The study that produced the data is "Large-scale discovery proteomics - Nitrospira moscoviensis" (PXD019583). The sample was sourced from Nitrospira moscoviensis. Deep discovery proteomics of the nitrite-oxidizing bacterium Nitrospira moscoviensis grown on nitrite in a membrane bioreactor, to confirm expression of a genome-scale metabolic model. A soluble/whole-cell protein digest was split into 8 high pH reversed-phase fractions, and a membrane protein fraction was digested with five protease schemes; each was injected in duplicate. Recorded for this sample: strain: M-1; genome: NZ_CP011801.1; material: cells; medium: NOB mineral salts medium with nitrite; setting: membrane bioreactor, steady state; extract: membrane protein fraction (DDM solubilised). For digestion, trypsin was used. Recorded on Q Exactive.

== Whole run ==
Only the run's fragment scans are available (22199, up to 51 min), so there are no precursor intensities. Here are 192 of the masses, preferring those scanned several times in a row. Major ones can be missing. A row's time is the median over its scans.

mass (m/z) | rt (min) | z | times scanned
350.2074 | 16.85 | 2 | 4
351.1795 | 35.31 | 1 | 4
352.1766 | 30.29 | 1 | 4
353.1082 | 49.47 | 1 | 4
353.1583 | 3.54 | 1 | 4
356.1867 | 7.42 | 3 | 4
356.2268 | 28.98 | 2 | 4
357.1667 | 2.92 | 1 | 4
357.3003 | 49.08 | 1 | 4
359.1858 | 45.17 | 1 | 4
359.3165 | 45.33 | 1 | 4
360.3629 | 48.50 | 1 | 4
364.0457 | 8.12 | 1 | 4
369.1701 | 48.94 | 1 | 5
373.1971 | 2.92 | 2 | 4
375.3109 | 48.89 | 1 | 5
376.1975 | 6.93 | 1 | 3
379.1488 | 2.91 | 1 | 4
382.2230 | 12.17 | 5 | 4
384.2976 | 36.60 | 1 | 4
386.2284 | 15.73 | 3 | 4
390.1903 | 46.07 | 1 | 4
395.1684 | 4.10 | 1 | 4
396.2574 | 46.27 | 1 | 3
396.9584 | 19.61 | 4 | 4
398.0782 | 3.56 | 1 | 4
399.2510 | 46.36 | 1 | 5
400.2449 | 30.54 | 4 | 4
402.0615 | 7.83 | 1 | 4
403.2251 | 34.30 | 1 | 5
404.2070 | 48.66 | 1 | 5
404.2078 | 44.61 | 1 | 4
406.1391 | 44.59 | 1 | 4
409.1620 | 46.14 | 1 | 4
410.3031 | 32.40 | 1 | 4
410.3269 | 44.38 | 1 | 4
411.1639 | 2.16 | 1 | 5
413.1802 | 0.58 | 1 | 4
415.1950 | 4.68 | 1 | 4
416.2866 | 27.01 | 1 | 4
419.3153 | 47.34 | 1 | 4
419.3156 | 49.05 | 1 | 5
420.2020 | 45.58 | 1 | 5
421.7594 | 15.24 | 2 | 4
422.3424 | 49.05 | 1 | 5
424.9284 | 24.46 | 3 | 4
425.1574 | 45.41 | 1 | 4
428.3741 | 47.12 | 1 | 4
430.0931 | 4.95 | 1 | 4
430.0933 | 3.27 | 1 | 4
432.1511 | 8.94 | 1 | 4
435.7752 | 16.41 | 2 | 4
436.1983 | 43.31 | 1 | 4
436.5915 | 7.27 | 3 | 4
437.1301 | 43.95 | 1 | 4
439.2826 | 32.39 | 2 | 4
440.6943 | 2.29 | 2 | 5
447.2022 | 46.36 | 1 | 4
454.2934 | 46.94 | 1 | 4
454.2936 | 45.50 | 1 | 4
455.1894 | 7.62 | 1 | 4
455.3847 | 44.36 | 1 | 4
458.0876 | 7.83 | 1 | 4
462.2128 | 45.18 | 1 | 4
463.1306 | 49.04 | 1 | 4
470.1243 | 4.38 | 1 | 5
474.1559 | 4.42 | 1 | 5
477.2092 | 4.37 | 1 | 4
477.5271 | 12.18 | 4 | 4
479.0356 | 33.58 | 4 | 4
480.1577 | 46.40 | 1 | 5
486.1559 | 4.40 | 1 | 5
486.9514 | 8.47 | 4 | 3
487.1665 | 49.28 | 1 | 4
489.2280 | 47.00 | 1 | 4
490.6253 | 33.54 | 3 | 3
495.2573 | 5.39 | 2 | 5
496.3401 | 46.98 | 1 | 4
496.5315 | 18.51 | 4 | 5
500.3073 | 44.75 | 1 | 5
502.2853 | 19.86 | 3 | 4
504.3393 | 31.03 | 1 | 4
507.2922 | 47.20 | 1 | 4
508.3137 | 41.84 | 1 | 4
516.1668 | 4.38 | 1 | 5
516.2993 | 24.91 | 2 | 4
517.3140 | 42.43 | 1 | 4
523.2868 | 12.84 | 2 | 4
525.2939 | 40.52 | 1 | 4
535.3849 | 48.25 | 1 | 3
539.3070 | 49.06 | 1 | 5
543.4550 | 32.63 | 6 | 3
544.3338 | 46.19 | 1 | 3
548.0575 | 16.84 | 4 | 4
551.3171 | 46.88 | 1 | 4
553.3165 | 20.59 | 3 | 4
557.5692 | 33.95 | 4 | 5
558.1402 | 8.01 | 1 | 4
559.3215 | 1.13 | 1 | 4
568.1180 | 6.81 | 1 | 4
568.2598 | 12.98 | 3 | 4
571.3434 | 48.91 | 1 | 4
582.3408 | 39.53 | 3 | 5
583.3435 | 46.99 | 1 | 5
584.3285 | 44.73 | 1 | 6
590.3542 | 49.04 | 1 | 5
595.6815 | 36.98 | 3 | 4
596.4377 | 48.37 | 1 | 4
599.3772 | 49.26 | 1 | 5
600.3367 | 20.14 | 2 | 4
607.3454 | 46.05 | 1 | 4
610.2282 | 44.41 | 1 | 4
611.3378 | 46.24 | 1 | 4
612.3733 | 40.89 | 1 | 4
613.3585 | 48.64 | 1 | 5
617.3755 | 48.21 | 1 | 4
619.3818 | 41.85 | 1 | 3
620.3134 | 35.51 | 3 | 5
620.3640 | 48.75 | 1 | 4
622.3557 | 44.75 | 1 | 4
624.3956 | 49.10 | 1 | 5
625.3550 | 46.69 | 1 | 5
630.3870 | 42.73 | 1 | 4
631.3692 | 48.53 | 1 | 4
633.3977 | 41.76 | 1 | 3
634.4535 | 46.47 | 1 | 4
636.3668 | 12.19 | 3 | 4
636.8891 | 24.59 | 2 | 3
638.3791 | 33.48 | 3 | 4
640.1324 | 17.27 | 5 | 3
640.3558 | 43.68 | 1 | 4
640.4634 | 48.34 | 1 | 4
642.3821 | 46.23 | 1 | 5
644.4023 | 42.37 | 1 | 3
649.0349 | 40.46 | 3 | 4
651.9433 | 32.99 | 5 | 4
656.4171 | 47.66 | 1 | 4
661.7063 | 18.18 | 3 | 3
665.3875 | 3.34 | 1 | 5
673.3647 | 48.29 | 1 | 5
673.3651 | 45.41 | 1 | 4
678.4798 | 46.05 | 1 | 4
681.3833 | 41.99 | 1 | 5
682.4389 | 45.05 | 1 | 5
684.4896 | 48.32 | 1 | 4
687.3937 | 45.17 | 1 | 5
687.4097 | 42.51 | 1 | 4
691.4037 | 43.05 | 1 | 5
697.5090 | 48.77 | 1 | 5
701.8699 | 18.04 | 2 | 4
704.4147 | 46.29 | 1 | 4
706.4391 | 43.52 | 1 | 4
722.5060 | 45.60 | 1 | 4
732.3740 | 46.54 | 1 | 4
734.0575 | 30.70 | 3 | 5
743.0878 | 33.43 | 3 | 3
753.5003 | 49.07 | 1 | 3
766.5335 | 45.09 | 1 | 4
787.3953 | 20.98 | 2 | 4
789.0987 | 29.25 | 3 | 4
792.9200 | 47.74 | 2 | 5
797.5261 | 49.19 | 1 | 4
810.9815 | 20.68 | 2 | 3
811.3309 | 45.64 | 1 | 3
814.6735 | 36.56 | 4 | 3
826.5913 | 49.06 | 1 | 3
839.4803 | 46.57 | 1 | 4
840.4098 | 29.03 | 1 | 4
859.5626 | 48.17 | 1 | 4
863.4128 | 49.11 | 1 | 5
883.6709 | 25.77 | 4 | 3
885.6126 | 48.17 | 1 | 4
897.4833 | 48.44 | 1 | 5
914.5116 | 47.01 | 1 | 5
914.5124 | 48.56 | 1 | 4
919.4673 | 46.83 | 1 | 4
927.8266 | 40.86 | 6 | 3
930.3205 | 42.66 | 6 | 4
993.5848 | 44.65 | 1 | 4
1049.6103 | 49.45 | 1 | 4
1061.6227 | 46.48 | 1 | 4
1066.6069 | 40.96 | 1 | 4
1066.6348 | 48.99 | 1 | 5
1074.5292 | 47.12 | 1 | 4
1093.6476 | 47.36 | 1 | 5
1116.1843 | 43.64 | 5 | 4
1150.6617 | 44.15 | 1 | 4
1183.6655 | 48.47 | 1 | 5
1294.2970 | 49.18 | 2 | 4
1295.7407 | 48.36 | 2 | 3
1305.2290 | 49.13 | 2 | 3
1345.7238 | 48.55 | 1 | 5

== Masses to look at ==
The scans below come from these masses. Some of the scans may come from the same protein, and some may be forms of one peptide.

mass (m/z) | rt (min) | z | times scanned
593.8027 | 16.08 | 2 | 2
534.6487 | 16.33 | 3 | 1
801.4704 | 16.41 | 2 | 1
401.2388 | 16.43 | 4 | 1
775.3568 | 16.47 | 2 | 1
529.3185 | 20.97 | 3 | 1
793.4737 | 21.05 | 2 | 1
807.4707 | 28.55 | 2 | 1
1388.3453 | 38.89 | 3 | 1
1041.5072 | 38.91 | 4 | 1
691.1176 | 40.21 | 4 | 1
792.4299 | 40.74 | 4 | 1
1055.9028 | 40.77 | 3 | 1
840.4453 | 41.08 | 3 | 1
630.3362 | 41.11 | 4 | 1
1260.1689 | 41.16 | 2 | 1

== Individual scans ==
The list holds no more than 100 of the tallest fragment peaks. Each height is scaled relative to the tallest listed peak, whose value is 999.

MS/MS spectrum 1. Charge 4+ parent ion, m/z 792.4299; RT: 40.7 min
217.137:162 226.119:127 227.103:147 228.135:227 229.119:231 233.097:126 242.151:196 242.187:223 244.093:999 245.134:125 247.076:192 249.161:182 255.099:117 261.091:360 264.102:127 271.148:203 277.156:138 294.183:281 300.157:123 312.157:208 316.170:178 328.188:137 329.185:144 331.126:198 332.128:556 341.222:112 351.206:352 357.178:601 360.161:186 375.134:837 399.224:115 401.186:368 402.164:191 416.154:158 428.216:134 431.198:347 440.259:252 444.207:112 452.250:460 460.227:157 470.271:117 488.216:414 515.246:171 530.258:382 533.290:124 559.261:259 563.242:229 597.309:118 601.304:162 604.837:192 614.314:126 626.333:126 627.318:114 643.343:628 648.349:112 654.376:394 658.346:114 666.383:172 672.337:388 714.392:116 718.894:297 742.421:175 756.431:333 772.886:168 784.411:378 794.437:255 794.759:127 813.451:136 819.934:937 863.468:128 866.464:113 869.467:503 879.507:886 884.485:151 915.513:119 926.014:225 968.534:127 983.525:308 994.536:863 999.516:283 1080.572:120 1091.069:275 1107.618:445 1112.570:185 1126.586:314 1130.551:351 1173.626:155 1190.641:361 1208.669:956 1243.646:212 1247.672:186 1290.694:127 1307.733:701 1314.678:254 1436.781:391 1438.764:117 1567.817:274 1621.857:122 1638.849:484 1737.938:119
Identified fragments: 217.14 is internal-LM-CO | 229.12 is internal-DL | 233.10 is internal-ME-CO | 242.15 is internal-QI | 242.19 is internal-IK | 244.09 is internal-DQ | 245.13 is internal-LM | 247.08 is internal-MD | 261.09 is internal-ME | 277.16 is y(2)-NH3 | 294.18 is y(2) | 316.17 is b(3) | 328.19 is internal-DLV | 331.13 is internal-SQD | 332.13 is internal-AME | 351.21 is y(3) | 357.18 is internal-DQI | 360.16 is internal-LMD | 375.13 is internal-MDQ | 399.22 is internal-DLVA | 402.16 is internal-ASQD | 431.20 is b(4) | 440.26 is y(8)^2 | 452.25 is y(4) | 488.22 is internal-LMDQ | 559.26 is b(5) | 604.84 is y(11)^2 | 654.38 is y(12)^2 | 666.38 is y(6) | 672.34 is b(6) | 714.39 is b(13)^2 | 718.89 is y(13)^2 | 784.41 is y(14)^2 | 819.93 is y(15)^2 | 869.47 is y(16)^2 | 879.51 is y(8) | 926.01 is y(17)^2 | 983.53 is y(18)^2 | 994.54 is y(9) | 1091.07 is y(20)^2 | 1107.62 is y(10) | 1126.59 is y(21)^2 | 1190.64 is y(22)^2 | 1208.67 is y(11) | 1307.73 is y(12) | 1314.68 is b(12) | 1436.78 is y(13) | 1567.82 is y(14) | 1638.85 is y(15) | 1737.94 is y(16)
Leading candidate: ALMDQIIKASQDLVAMEVTLDGRTITGFK at M+2
Match confidence: 99%
Close rivals: nothing close

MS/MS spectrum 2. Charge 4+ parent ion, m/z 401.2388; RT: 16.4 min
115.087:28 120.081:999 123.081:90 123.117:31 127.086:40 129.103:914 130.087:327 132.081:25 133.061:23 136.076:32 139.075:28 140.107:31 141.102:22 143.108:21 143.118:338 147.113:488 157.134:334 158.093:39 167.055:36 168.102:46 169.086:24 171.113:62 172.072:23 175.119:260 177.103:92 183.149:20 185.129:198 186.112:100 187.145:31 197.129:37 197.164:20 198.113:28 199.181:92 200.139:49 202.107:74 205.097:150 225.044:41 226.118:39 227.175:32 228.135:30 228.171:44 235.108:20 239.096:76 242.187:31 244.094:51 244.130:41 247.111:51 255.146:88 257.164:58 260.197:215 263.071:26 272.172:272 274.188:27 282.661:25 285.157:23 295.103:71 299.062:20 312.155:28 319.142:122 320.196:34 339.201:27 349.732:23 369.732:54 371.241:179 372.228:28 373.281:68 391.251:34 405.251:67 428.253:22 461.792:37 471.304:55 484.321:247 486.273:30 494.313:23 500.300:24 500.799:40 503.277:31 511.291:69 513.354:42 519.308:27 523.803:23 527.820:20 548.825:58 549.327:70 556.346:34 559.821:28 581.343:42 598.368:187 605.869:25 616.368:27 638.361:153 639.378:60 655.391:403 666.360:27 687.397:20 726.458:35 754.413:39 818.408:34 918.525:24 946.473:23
Identified fragments: 129.10 is y(1)-H2O | 130.09 is y(1)-NH3 | 147.11 is y(1) | 157.13 is a(2) | 185.13 is b(2) | 187.15 is y(3)^2 | 242.19 is y(2)-H2O | 260.20 is y(2) | 372.23 is internal-KDK | 373.28 is y(3) | 428.25 is internal-DKAL | 616.37 is y(5) | 726.46 is b(7)
Leading candidate: LAVKDKALM[Oxidation]DQIIK
Match confidence: 90%
Close rivals: nothing close
Further peaks fit a co-eluting peptide: FGNLVPR, charge 2, m/z 401.73; its peaks: 175.12 is y(1) | 205.10 is b(2) | 272.17 is y(2) | 319.14 is b(3) | 371.24 is y(3) | 598.37 is y(5) | 655.39 is y(6)

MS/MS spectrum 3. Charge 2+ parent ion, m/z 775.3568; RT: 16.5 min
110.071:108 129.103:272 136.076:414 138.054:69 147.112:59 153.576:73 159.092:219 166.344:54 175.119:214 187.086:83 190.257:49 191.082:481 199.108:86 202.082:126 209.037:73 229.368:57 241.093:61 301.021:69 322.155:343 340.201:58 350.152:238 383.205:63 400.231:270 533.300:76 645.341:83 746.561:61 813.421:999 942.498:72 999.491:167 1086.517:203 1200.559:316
Identified fragments: 136.08 is Y immonium | 159.09 is W immonium | 175.12 is y(1) | 199.11 is internal-TP | 202.08 is internal-NS | 322.16 is a(2) | 350.15 is b(2) | 383.21 is y(4)-NH3 | 400.23 is y(4) | 645.34 is y(7) | 813.42 is y(9) | 999.49 is y(11) | 1086.52 is y(12) | 1200.56 is y(13)
Leading candidate: YWNSGEPASGTPAGR
Match confidence: 99%
Close rivals: nothing close

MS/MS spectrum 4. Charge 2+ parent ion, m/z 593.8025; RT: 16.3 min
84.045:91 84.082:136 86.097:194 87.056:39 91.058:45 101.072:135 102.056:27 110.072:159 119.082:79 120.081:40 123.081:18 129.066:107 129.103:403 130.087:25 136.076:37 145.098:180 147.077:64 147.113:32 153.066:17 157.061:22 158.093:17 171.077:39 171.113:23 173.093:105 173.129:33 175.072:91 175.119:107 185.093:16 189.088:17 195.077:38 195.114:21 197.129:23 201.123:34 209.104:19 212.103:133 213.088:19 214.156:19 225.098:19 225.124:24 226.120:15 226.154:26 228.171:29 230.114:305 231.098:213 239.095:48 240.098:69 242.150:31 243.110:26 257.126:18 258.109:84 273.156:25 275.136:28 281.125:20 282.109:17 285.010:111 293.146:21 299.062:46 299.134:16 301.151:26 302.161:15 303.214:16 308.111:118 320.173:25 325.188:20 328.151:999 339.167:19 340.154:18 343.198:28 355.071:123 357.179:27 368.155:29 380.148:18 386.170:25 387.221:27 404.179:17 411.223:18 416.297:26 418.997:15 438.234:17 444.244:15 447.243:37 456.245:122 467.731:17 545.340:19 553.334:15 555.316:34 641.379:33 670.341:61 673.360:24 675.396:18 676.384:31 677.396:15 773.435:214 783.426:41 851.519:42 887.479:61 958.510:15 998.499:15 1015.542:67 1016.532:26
Identified fragments: 84.05 is Q-NH3 immonium | 84.08 is K-NH3 immonium | 86.10 is L/I immonium | 101.07 is Q immonium | 147.08 is a(2) | 157.06 is b(2)-H2O | 175.07 is b(2) | 213.09 is y(2)-H2O | 231.10 is y(2) | 258.11 is b(3)-H2O | 325.19 is internal-TQL-H2O | 328.15 is y(3) | 343.20 is internal-TQL | 357.18 is internal-QLD | 386.17 is b(4)-H2O | 404.18 is b(4) | 438.23 is y(4)-H2O | 447.24 is y(8)-H2O^2 | 456.25 is y(4) | 555.32 is y(5) | 670.34 is y(6) | 783.43 is y(7)
Leading candidate: SSTQLDVKPPD
Match confidence: 99%
Close rivals: nothing close

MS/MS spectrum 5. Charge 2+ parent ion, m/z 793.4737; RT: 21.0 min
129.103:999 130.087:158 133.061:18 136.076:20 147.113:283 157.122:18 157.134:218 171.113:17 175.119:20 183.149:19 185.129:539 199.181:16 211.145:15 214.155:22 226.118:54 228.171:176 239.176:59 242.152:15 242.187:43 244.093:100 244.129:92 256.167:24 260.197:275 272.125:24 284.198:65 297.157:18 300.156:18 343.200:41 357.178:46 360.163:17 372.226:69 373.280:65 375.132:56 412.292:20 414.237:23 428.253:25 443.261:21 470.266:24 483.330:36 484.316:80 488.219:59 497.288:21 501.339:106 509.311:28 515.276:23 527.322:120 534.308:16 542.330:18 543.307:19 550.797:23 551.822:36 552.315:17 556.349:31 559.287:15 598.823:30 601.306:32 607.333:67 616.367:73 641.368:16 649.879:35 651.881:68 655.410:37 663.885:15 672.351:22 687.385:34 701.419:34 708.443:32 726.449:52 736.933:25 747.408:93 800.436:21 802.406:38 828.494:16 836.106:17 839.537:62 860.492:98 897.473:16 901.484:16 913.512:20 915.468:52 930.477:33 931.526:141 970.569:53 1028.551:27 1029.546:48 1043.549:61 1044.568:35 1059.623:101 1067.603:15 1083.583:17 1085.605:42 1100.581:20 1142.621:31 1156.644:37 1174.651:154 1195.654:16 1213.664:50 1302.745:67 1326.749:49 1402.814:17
Relative to scan 2, this peptide measures about 15.99 Da lighter. Shared peaks include that scan's b(2), b(7), y(1), y(2), y(3) and y(5).
Identified fragments: 129.10 is y(1)-H2O | 130.09 is y(1)-NH3 | 147.11 is y(1) | 157.13 is a(2) | 171.11 is internal-AV | 185.13 is b(2) | 214.16 is internal-QI-CO | 228.17 is internal-VK | 242.15 is internal-QI | 242.19 is y(2)-H2O | 244.09 is internal-DQ | 244.13 is internal-KD | 260.20 is y(2) | 284.20 is b(3) | 343.20 is internal-VKD | 357.18 is internal-DQI | 372.23 is internal-KDK | 373.28 is y(3) | 375.13 is internal-MDQ | 412.29 is b(4) | 414.24 is internal-AVKD | 428.25 is internal-DKAL | 443.26 is internal-KDKA | 483.33 is y(4)-H2O | 484.32 is y(4)-NH3 | 488.22 is internal-LMDQ | 501.34 is y(4) | 509.31 is b(5)-H2O | 527.32 is b(5) | 543.31 is b(10)^2 | 598.82 is b(11)-NH3^2 | 607.33 is b(11)^2 | 616.37 is y(5) | 651.88 is y(11)^2 | 655.41 is b(6) | 663.89 is b(12)^2 | 701.42 is y(12)^2 | 708.44 is b(7)-H2O | 726.45 is b(7) | 736.93 is y(13)^2 | 747.41 is y(6) | 839.54 is b(8) | 860.49 is y(7) | 913.51 is y(8)-H2O | 931.53 is y(8) | 970.57 is b(9) | 1059.62 is y(9) | 1067.60 is b(10)-H2O | 1085.61 is b(10) | 1156.64 is y(10)-H2O | 1174.65 is y(10) | 1195.65 is b(11)-H2O | 1213.66 is b(11) | 1302.75 is y(11) | 1326.75 is b(12)
Leading candidate: LAVKDKALMDQIIK
Match confidence: 99%
Close rivals: nothing close

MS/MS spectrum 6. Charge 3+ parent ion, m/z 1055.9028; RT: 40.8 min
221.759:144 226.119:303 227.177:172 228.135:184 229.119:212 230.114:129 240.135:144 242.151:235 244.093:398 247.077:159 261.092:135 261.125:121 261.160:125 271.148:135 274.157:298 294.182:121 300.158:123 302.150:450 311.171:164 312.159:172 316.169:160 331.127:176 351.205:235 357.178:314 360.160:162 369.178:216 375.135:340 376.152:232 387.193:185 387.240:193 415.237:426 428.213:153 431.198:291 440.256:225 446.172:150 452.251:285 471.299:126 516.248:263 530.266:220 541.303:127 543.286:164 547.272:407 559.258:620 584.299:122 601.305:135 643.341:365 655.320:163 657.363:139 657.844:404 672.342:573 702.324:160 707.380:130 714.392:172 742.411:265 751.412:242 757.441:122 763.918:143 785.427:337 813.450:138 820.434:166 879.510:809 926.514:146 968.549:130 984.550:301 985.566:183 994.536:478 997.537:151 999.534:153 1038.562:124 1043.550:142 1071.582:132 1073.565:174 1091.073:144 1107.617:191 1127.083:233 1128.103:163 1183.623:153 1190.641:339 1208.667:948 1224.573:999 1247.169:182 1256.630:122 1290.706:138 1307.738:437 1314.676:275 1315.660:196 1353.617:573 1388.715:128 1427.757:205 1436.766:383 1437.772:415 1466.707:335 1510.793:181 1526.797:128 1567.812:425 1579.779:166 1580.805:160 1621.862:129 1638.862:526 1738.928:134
Identified fragments: 227.18 is internal-II | 229.12 is internal-DL | 242.15 is internal-QI | 244.09 is internal-DQ | 247.08 is internal-MD | 261.09 is internal-ME | 294.18 is y(2) | 316.17 is b(3) | 331.13 is internal-SQD | 351.21 is y(3) | 357.18 is internal-DQI | 360.16 is internal-LMD | 375.14 is internal-MDQ | 415.24 is internal-LVAM | 431.20 is b(4) | 440.26 is y(8)^2 | 452.25 is y(4) | 559.26 is b(5) | 655.32 is b(6)-NH3 | 657.84 is b(12)^2 | 672.34 is b(6) | 714.39 is b(13)^2 | 763.92 is b(14)^2 | 785.43 is b(7) | 879.51 is y(8) | 984.55 is b(9) | 994.54 is y(9) | 1038.56 is y(19)-H2O^2 | 1071.58 is b(10) | 1091.07 is y(20)^2 | 1107.62 is y(10) | 1190.64 is y(22)^2 | 1208.67 is y(11) | 1247.17 is y(23)^2 | 1290.71 is y(12)-NH3 | 1307.74 is y(12) | 1314.68 is b(12) | 1427.76 is b(13) | 1436.77 is y(13) | 1437.77 is y(13) iso1 | 1567.81 is y(14) | 1638.86 is y(15)
Leading candidate: ALMDQIIKASQDLVAMEVTLDGRTITGFK at M+1
Match confidence: 99%
Close rivals: nothing close

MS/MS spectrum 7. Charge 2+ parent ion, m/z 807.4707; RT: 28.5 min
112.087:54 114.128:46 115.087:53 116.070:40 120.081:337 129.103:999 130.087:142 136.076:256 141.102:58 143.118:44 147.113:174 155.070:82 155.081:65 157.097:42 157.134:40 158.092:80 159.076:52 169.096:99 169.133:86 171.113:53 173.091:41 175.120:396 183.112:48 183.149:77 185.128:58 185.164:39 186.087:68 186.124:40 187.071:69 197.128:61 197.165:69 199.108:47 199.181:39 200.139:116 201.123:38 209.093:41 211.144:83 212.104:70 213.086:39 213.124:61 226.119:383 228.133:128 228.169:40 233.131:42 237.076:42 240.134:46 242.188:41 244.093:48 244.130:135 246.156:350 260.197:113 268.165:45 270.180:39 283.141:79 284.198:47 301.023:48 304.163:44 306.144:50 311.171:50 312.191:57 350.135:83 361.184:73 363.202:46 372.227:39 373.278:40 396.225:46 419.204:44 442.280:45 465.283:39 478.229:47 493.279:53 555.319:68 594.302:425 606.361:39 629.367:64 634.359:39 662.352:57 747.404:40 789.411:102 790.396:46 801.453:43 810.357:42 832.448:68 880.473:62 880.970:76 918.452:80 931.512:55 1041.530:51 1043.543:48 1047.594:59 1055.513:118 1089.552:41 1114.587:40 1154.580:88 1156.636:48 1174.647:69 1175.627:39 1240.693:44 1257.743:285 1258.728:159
Identified fragments: 129.10 is y(1)-H2O | 130.09 is y(1)-NH3 | 147.11 is y(1) | 185.13 is a(2) | 213.12 is b(2) | 242.19 is y(2)-H2O | 260.20 is y(2) | 284.20 is a(3) | 312.19 is b(3) | 373.28 is y(3) | 555.32 is b(5) | 747.40 is y(6) | 931.51 is y(8) | 1156.64 is y(10)-H2O | 1174.65 is y(10)
Leading candidate: [Formyl]-LAVKDKALMDQIIK
Match confidence: 40%
Close rivals: nothing close

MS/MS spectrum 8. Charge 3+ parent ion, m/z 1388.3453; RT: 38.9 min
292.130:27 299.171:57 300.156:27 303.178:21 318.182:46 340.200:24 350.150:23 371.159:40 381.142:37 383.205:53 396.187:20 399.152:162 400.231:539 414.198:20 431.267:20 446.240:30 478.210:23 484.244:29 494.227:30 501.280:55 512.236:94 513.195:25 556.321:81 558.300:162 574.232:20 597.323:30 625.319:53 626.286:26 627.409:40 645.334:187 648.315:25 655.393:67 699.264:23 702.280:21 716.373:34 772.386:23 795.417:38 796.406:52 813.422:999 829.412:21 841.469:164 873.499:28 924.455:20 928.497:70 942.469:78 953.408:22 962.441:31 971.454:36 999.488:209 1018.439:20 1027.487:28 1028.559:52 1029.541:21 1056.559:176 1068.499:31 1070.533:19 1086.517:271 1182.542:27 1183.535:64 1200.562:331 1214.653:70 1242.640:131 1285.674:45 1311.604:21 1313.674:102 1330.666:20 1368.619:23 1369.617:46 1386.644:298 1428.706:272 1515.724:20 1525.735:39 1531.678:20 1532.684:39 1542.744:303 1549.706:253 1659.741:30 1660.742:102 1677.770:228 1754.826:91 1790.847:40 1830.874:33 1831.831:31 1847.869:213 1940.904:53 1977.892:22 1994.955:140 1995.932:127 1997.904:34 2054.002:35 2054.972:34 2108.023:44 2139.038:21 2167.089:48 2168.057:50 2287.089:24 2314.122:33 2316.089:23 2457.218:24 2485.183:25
Identified fragments: 292.13 is internal-QY | 299.17 is internal-LQG | 300.16 is internal-GEL | 303.18 is y(3) | 318.18 is internal-LFG | 350.15 is internal-YW | 371.16 is internal-SGEP | 383.21 is y(4)-NH3 | 399.15 is internal-PDGE | 400.23 is y(4) | 414.20 is internal-PASGT | 431.27 is internal-LLFG | 446.24 is internal-FGIQ | 478.21 is internal-QYW | 501.28 is y(5) | 512.24 is internal-PDGEL | 556.32 is b(5) | 558.30 is y(6) | 625.32 is internal-PDGELL | 645.33 is y(7) | 655.39 is b(6) | 716.37 is y(8) | 795.42 is y(9)-H2O | 796.41 is y(9)-NH3 | 813.42 is y(9) | 841.47 is b(7) | 928.50 is b(8) | 942.47 is y(10) | 962.44 is b(17)-NH3^2 | 999.49 is y(11) | 1027.49 is b(18)^2 | 1028.56 is a(9) | 1056.56 is b(9) | 1068.50 is y(12)-H2O | 1086.52 is y(12) | 1182.54 is y(13)-H2O | 1183.54 is y(13)-NH3 | 1200.56 is y(13) | 1214.65 is a(10) | 1242.64 is b(10) | 1285.67 is a(11) | 1313.67 is b(11) | 1368.62 is y(14)-H2O | 1369.62 is y(14)-NH3 | 1386.64 is y(14) | 1428.71 is b(12) | 1525.74 is b(13)-NH3 | 1531.68 is y(15)-H2O | 1532.68 is y(15)-NH3 | 1542.74 is b(13) | 1549.71 is y(15) | 1659.74 is y(16)-H2O | 1660.74 is y(16)-H2O iso1 | 1677.77 is y(16) | 1754.83 is b(15) | 1790.85 is y(17) | 1830.87 is b(33)^2 | 1847.87 is y(18) | 1940.90 is b(17) | 1977.89 is y(19)-NH3 | 1994.96 is y(19) | 2054.00 is b(18) | 2108.02 is y(20) | 2167.09 is b(19) | 2314.12 is b(20)
Leading candidate: TLQGRVWSQWADNPDGELLFGIQYWNSGEPASGTPAGR at M+2
Match confidence: 99%
Close rivals: nothing close

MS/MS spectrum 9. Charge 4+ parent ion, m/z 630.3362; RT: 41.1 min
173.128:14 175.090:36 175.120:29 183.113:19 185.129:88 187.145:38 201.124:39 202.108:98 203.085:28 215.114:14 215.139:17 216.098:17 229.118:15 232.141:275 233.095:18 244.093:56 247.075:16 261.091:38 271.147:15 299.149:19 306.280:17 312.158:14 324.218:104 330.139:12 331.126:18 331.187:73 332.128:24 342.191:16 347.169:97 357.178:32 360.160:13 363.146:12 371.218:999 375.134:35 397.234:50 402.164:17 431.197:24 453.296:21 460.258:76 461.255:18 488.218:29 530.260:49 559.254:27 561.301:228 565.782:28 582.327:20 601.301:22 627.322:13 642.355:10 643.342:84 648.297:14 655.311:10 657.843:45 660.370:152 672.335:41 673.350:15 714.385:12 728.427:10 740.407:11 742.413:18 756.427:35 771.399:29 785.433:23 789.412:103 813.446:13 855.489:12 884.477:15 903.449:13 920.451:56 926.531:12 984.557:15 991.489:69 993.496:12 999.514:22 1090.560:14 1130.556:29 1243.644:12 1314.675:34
Identified fragments: 175.12 is y(1) | 185.13 is b(2) | 215.11 is y(2)-NH3 | 232.14 is y(2) | 330.14 is y(3)-NH3 | 331.13 is internal-SQD | 332.13 is internal-AME | 347.17 is y(3) | 357.18 is internal-DQI | 360.16 is internal-LMD | 375.13 is internal-MDQ | 402.16 is internal-ASQD | 431.20 is b(4) | 488.22 is internal-LMDQ | 559.25 is b(5) | 561.30 is y(5) | 642.36 is y(6)-H2O | 643.34 is y(6)-NH3 | 655.31 is b(6)-NH3 | 657.84 is b(12)^2 | 660.37 is y(6) | 672.34 is b(6) | 714.39 is b(13)^2 | 771.40 is y(7)-H2O | 785.43 is b(7) | 789.41 is y(7) | 920.45 is y(8) | 984.56 is b(9) | 991.49 is y(9) | 1090.56 is y(10) | 1314.68 is b(12)
Leading candidate: ALMDQIIKASQDLVAMEVTLDGR at M+1
Match confidence: 99%
Close rivals: nothing close

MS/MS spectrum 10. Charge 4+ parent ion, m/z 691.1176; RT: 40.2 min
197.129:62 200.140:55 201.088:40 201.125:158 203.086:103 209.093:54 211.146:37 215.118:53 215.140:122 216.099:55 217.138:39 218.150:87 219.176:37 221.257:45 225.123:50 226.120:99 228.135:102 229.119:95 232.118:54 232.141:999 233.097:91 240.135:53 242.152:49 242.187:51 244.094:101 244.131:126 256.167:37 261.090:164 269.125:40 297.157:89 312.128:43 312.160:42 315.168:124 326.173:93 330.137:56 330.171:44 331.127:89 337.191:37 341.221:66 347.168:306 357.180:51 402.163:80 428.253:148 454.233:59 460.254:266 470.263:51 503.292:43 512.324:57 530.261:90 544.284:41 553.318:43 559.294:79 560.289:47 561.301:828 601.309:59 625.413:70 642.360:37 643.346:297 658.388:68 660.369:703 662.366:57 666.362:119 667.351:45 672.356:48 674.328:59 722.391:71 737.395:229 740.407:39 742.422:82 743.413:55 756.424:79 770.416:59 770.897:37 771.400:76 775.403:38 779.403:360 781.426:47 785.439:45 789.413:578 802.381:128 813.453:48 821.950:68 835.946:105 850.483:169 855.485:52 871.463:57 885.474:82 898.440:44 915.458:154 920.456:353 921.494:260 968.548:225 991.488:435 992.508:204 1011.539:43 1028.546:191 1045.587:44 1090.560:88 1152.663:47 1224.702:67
Identified fragments: 197.13 is internal-TL-H2O | 200.14 is internal-KA | 201.13 is internal-VT | 203.09 is internal-AM | 215.12 is y(2)-NH3 | 215.14 is internal-TL | 216.10 is internal-SQ | 226.12 is b(2)-H2O | 229.12 is internal-DL | 232.14 is y(2) | 233.10 is internal-ME-CO | 242.15 is internal-QI | 242.19 is internal-IK | 244.09 is internal-DQ | 244.13 is b(2) | 261.09 is internal-ME | 297.16 is b(3)-H2O | 315.17 is b(3) | 330.14 is y(3)-NH3 | 331.13 is internal-SQD | 347.17 is y(3) | 357.18 is internal-DQI | 402.16 is internal-ASQD | 428.25 is b(4) | 460.25 is y(4) | 470.26 is internal-DQII | 559.29 is b(5) | 561.30 is y(5) | 642.36 is y(6)-H2O | 643.35 is y(6)-NH3 | 660.37 is y(6) | 674.33 is b(6) | 770.90 is b(14)-NH3^2 | 771.40 is y(7)-H2O | 779.40 is b(14)^2 | 789.41 is y(7) | 802.38 is b(7) | 835.95 is b(15)^2 | 885.47 is b(16)^2 | 898.44 is b(8)-NH3 | 915.46 is b(8) | 920.46 is y(8) | 991.49 is y(9) | 1028.55 is b(9) | 1090.56 is y(10)
Leading candidate: DKALMDQIIKASQDLVAMEVTLDGR at M+1
Match confidence: 99%
Close rivals: nothing close

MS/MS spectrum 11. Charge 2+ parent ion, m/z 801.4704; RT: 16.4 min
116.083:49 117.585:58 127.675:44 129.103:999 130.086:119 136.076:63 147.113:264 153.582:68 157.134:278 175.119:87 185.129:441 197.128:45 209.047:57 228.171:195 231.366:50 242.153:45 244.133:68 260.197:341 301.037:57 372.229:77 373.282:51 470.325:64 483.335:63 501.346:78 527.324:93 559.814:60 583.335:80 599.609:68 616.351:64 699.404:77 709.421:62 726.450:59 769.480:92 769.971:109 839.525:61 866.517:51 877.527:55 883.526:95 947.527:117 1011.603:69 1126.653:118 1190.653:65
Same neutral mass as scan 2, in a different charge state and at about the same time. Shared peaks include scan 2's b(2), b(7), y(1), y(2) and y(3).
Identified fragments: 129.10 is y(1)-H2O | 130.09 is y(1)-NH3 | 147.11 is y(1) | 157.13 is a(2) | 185.13 is b(2) | 228.17 is internal-VK | 242.15 is internal-QI | 260.20 is y(2) | 373.28 is y(3) | 501.35 is y(4) | 527.32 is b(5) | 699.40 is y(6)-CH4SO | 709.42 is y(12)^2 | 726.45 is b(7) | 839.53 is b(8) | 883.53 is y(8)-CH4SO | 947.53 is y(8) | 1126.65 is y(10)-CH4SO | 1190.65 is y(10)
Leading candidate: LAVKDKALM[Oxidation]DQIIK
Match confidence: 99%
Close rivals: nothing close

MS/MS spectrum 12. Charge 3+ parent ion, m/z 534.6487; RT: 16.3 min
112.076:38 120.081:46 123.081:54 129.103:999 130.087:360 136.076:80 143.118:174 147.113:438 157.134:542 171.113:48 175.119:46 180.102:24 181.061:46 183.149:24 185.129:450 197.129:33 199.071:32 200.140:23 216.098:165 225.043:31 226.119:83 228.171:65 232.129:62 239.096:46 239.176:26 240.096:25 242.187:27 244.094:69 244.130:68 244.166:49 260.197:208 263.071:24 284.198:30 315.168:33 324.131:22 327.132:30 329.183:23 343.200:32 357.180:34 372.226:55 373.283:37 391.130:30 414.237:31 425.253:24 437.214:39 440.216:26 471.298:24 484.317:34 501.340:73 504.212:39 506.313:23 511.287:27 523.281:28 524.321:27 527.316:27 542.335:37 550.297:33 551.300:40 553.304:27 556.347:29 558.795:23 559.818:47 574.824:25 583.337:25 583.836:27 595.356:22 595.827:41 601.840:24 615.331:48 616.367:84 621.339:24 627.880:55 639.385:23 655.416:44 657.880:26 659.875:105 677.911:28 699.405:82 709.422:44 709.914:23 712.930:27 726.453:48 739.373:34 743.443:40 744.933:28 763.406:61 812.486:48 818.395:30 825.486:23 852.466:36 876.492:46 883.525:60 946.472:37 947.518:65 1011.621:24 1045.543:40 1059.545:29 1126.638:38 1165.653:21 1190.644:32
The same neutral mass as scan 2, at another charge and at about the same time. Shared peaks include scan 2's b(2), b(7), y(1), y(2), y(3) and y(5).
Identified fragments: 129.10 is y(1)-H2O | 130.09 is y(1)-NH3 | 143.12 is internal-AV-CO | 147.11 is y(1) | 157.13 is a(2) | 171.11 is internal-AV | 185.13 is b(2) | 200.14 is internal-KA | 216.10 is internal-DQ-CO | 228.17 is internal-VK | 242.19 is y(2)-H2O | 244.09 is internal-DQ | 244.13 is internal-KD | 260.20 is y(2) | 263.07 is internal-M[Oxidation]D | 284.20 is b(3) | 315.17 is internal-DKA | 343.20 is internal-VKD | 357.18 is internal-DQI | 372.23 is internal-KDK | 373.28 is y(3) | 391.13 is internal-M[Oxidation]DQ | 414.24 is internal-AVKD | 484.32 is y(4)-NH3 | 501.34 is y(4) | 504.21 is internal-LM[Oxidation]DQ | 527.32 is b(5) | 551.30 is b(10)^2 | 595.83 is y(10)^2 | 615.33 is b(11)^2 | 616.37 is y(5) | 627.88 is y(11)-CH4SO^2 | 655.42 is b(6) | 659.88 is y(11)^2 | 699.41 is y(6)-CH4SO | 709.42 is b(7)-NH3 | 712.93 is y(13)-CH4SO^2 | 726.45 is b(7) | 744.93 is y(13)^2 | 763.41 is y(6) | 812.49 is y(7)-CH4SO | 876.49 is y(7) | 883.53 is y(8)-CH4SO | 947.52 is y(8) | 1011.62 is y(9)-CH4SO | 1165.65 is b(11)-CH4SO | 1190.64 is y(10)
Leading candidate: LAVKDKALM[Oxidation]DQIIK
Match confidence: 99%
Close rivals: nothing close

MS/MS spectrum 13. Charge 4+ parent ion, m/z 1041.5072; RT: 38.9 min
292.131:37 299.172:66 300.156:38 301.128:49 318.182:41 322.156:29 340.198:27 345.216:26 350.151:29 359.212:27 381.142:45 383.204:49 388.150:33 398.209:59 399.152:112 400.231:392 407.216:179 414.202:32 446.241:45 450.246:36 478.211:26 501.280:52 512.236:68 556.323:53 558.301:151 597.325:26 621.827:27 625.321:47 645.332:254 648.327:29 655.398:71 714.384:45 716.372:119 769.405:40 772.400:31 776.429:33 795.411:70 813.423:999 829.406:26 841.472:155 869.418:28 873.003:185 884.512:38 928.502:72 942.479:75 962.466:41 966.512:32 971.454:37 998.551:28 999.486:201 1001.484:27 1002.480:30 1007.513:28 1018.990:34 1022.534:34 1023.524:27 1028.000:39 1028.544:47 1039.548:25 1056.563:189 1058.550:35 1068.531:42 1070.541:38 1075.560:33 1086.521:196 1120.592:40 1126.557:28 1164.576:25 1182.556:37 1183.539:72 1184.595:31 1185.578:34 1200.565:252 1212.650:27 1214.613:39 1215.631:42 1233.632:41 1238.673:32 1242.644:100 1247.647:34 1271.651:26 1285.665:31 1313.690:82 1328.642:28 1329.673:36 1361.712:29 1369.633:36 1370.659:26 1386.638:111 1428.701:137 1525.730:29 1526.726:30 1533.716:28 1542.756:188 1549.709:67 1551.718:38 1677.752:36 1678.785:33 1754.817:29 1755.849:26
Identified fragments: 292.13 is internal-QY | 299.17 is internal-LQG | 300.16 is internal-GEL | 301.13 is internal-WN | 318.18 is internal-LFG | 322.16 is internal-YW-CO | 350.15 is internal-YW | 383.20 is y(4)-NH3 | 388.15 is internal-NSGE | 398.21 is y(9)-H2O^2 | 399.15 is internal-PDGE | 400.23 is y(4) | 407.22 is y(9)^2 | 414.20 is internal-PASGT | 446.24 is internal-FGIQ | 478.21 is internal-QYW | 501.28 is y(5) | 512.24 is internal-PDGEL | 556.32 is b(5) | 558.30 is y(6) | 621.83 is b(10)^2 | 625.32 is internal-PDGELL | 645.33 is y(7) | 655.40 is b(6) | 716.37 is y(8) | 795.41 is y(9)-H2O | 813.42 is y(9) | 841.47 is b(7) | 928.50 is b(8) | 942.48 is y(10) | 999.49 is y(11) | 1018.99 is b(18)-NH3^2 | 1056.56 is b(9) | 1086.52 is y(12) | 1182.56 is y(13)-H2O | 1183.54 is y(13)-NH3 | 1200.57 is y(13) | 1233.63 is b(22)-H2O^2 | 1242.64 is b(10) | 1313.69 is b(11) | 1369.63 is y(14)-NH3 | 1386.64 is y(14) | 1428.70 is b(12) | 1525.73 is b(13)-NH3 | 1526.73 is b(13)-NH3 iso1 | 1542.76 is b(13) | 1549.71 is y(15) | 1677.75 is y(16) | 1754.82 is b(15)
Leading candidate: TLQGRVWSQWADNPDGELLFGIQYWNSGEPASGTPAGR at M+2
Match confidence: 95%
Close rivals: nothing close

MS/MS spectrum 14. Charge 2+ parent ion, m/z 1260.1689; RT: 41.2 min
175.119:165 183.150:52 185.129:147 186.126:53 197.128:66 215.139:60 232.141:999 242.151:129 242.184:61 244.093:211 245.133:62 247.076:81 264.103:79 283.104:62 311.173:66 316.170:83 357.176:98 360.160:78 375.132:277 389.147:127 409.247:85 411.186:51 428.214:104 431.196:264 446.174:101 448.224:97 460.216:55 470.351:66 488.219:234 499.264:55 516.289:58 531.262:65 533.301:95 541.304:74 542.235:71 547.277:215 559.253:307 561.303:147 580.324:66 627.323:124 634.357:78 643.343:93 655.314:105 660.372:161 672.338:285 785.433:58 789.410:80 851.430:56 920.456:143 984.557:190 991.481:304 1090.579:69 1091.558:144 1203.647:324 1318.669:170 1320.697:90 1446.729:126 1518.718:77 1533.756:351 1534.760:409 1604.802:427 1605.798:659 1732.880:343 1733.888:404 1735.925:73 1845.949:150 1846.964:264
Identified fragments: 175.12 is y(1) | 185.13 is b(2) | 197.13 is internal-TL-H2O | 215.14 is internal-TL | 232.14 is y(2) | 242.15 is internal-QI | 242.18 is internal-IK | 244.09 is internal-DQ | 245.13 is internal-LM | 247.08 is internal-MD | 316.17 is b(3) | 357.18 is internal-DQI | 360.16 is internal-LMD | 375.13 is internal-MDQ | 431.20 is b(4) | 488.22 is internal-LMDQ | 531.26 is a(5) | 542.24 is b(5)-NH3 | 559.25 is b(5) | 561.30 is y(5) | 643.34 is y(6)-NH3 | 655.31 is b(6)-NH3 | 660.37 is y(6) | 672.34 is b(6) | 785.43 is b(7) | 789.41 is y(7) | 920.46 is y(8) | 984.56 is b(9) | 991.48 is y(9) | 1203.65 is y(11) | 1318.67 is y(12) | 1446.73 is y(13) | 1533.76 is y(14) | 1534.76 is y(14) iso1 | 1604.80 is y(15) | 1605.80 is y(15) iso1 | 1732.88 is y(16) | 1733.89 is y(16) iso1 | 1845.95 is y(17) | 1846.96 is y(17) iso1
Leading candidate: ALMDQIIKASQDLVAMEVTLDGR at M+2
Match confidence: 99%
Close rivals: nothing close

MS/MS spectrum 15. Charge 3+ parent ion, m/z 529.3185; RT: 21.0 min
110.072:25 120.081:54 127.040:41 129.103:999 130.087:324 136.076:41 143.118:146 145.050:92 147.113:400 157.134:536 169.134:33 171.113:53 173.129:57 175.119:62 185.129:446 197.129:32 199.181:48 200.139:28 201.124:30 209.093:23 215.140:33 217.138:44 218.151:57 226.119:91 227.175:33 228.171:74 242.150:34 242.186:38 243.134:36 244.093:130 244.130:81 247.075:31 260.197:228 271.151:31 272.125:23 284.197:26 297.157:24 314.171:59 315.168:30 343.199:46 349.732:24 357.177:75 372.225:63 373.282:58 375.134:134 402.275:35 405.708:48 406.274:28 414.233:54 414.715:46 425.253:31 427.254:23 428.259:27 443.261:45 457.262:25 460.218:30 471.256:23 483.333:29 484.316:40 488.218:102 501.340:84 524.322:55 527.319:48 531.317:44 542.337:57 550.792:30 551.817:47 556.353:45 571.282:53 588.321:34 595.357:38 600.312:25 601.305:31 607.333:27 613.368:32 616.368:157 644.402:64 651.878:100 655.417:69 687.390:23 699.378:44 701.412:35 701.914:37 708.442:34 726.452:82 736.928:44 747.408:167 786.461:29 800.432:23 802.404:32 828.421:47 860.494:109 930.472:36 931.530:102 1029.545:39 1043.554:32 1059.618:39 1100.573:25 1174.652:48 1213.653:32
The same neutral mass as scan 5, in a different charge state and at about the same time. Recurring here: scan 5's y(6), y(7), y(8), y(9), y(10), y(11)^2, y(12)^2 and y(13)^2.
Identified fragments: 129.10 is y(1)-H2O | 130.09 is y(1)-NH3 | 143.12 is internal-AV-CO | 147.11 is y(1) | 157.13 is a(2) | 171.11 is internal-AV | 185.13 is b(2) | 199.18 is internal-II-CO | 200.14 is internal-KA | 227.18 is internal-II | 228.17 is internal-VK | 242.15 is internal-QI | 242.19 is y(2)-H2O | 244.09 is internal-DQ | 244.13 is internal-KD | 247.08 is internal-MD | 260.20 is y(2) | 284.20 is b(3) | 315.17 is internal-DKA | 343.20 is internal-VKD | 357.18 is internal-DQI | 372.23 is internal-KDK | 373.28 is y(3) | 375.13 is internal-MDQ | 414.23 is internal-AVKD | 443.26 is internal-KDKA | 457.26 is y(8)-H2O^2 | 483.33 is y(4)-H2O | 484.32 is y(4)-NH3 | 488.22 is internal-LMDQ | 501.34 is y(4) | 527.32 is b(5) | 607.33 is b(11)^2 | 616.37 is y(5) | 651.88 is y(11)^2 | 655.42 is b(6) | 701.41 is y(12)^2 | 701.91 is y(12)^2 iso1 | 708.44 is b(7)-H2O | 726.45 is b(7) | 736.93 is y(13)^2 | 747.41 is y(6) | 860.49 is y(7) | 931.53 is y(8) | 1059.62 is y(9) | 1174.65 is y(10) | 1213.65 is b(11)
Leading candidate: LAVKDKALMDQIIK
Match confidence: 99%
Close rivals: nothing close

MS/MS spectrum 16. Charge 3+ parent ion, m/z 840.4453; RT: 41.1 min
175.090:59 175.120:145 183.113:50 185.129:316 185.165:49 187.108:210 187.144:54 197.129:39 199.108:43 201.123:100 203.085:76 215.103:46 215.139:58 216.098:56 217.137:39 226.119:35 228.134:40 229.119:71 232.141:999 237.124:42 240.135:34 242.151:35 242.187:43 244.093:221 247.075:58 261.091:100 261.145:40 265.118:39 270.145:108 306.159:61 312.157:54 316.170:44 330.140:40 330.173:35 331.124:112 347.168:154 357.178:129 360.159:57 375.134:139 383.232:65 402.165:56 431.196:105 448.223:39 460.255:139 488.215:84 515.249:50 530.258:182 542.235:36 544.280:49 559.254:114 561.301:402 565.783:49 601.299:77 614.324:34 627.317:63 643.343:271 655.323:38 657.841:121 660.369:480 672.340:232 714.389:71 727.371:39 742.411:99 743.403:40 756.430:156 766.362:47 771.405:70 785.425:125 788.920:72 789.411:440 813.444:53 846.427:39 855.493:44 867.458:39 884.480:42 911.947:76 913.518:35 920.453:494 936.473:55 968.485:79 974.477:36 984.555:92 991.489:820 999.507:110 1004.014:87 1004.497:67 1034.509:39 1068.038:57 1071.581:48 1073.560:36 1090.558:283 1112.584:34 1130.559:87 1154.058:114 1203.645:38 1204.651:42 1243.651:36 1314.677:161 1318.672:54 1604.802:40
Identified fragments: 175.09 is internal-AM-CO | 175.12 is y(1) | 183.11 is internal-VT-H2O | 185.13 is b(2) | 187.14 is internal-TL-CO | 197.13 is internal-TL-H2O | 201.12 is internal-VT | 203.09 is internal-AM | 215.14 is internal-TL | 216.10 is internal-SQ | 229.12 is internal-DL | 232.14 is y(2) | 242.15 is internal-QI | 242.19 is internal-IK | 244.09 is internal-DQ | 247.08 is internal-MD | 261.09 is internal-ME | 316.17 is b(3) | 330.14 is y(3)-NH3 | 331.12 is internal-SQD | 347.17 is y(3) | 357.18 is internal-DQI | 360.16 is internal-LMD | 375.13 is internal-MDQ | 402.17 is internal-ASQD | 431.20 is b(4) | 460.26 is y(4) | 542.24 is b(5)-NH3 | 544.28 is y(5)-NH3 | 559.25 is b(5) | 561.30 is y(5) | 643.34 is y(6)-NH3 | 657.84 is b(12)^2 | 660.37 is y(6) | 672.34 is b(6) | 714.39 is b(13)^2 | 771.41 is y(7)-H2O | 785.43 is b(7) | 789.41 is y(7) | 913.52 is b(8) | 920.45 is y(8) | 984.56 is b(9) | 991.49 is y(9) | 1071.58 is b(10) | 1090.56 is y(10) | 1203.65 is y(11) | 1204.65 is y(11) iso1 | 1314.68 is b(12) | 1318.67 is y(12) | 1604.80 is y(15)
Leading candidate: ALMDQIIKASQDLVAMEVTLDGR at M+2
Match confidence: 99%
Close rivals: nothing close

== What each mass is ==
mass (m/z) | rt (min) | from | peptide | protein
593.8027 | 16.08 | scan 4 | SSTQLDVKPPD | Uncharacterized protein (A0A0K2GIT2)
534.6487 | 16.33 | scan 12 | LAVKDKALM[Oxidation]DQIIK | Uncharacterized protein (A0A0K2GIT2)
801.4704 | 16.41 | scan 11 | LAVKDKALM[Oxidation]DQIIK | Uncharacterized protein (A0A0K2GIT2)
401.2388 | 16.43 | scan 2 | LAVKDKALM[Oxidation]DQIIK | Uncharacterized protein (A0A0K2GIT2)
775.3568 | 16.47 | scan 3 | YWNSGEPASGTPAGR | Uncharacterized protein (A0A0K2GIT2)
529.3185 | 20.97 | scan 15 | LAVKDKALMDQIIK | Uncharacterized protein (A0A0K2GIT2)
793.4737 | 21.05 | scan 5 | LAVKDKALMDQIIK | Uncharacterized protein (A0A0K2GIT2)
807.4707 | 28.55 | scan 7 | [Formyl]-LAVKDKALMDQIIK (only a guess) | Uncharacterized protein (A0A0K2GIT2), if the peptide is right
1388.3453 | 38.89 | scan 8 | TLQGRVWSQWADNPDGELLFGIQYWNSGEPASGTPAGR at M+2 | Uncharacterized protein (A0A0K2GIT2)
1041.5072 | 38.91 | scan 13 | TLQGRVWSQWADNPDGELLFGIQYWNSGEPASGTPAGR at M+2 | Uncharacterized protein (A0A0K2GIT2)
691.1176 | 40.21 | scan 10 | DKALMDQIIKASQDLVAMEVTLDGR at M+1 | Uncharacterized protein (A0A0K2GIT2)
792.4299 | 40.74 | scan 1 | ALMDQIIKASQDLVAMEVTLDGRTITGFK at M+2 | Uncharacterized protein (A0A0K2GIT2)
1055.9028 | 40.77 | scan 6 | ALMDQIIKASQDLVAMEVTLDGRTITGFK at M+1 | Uncharacterized protein (A0A0K2GIT2)
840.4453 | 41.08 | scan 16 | ALMDQIIKASQDLVAMEVTLDGR at M+2 | Uncharacterized protein (A0A0K2GIT2)
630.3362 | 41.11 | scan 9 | ALMDQIIKASQDLVAMEVTLDGR at M+1 | Uncharacterized protein (A0A0K2GIT2)
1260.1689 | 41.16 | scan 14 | ALMDQIIKASQDLVAMEVTLDGR at M+2 | Uncharacterized protein (A0A0K2GIT2)

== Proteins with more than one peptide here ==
- Scans 1, 2, 3, 4, 5, 6, 8, 9, 10, 11, 12, 13, 14, 15 and 16: 7 peptides of Uncharacterized protein (NITMOv2_4476, A0A0K2GIT2). These scans cover residues 52-100 and 132-166 of its 169 residues. Scan 7 may belong here too.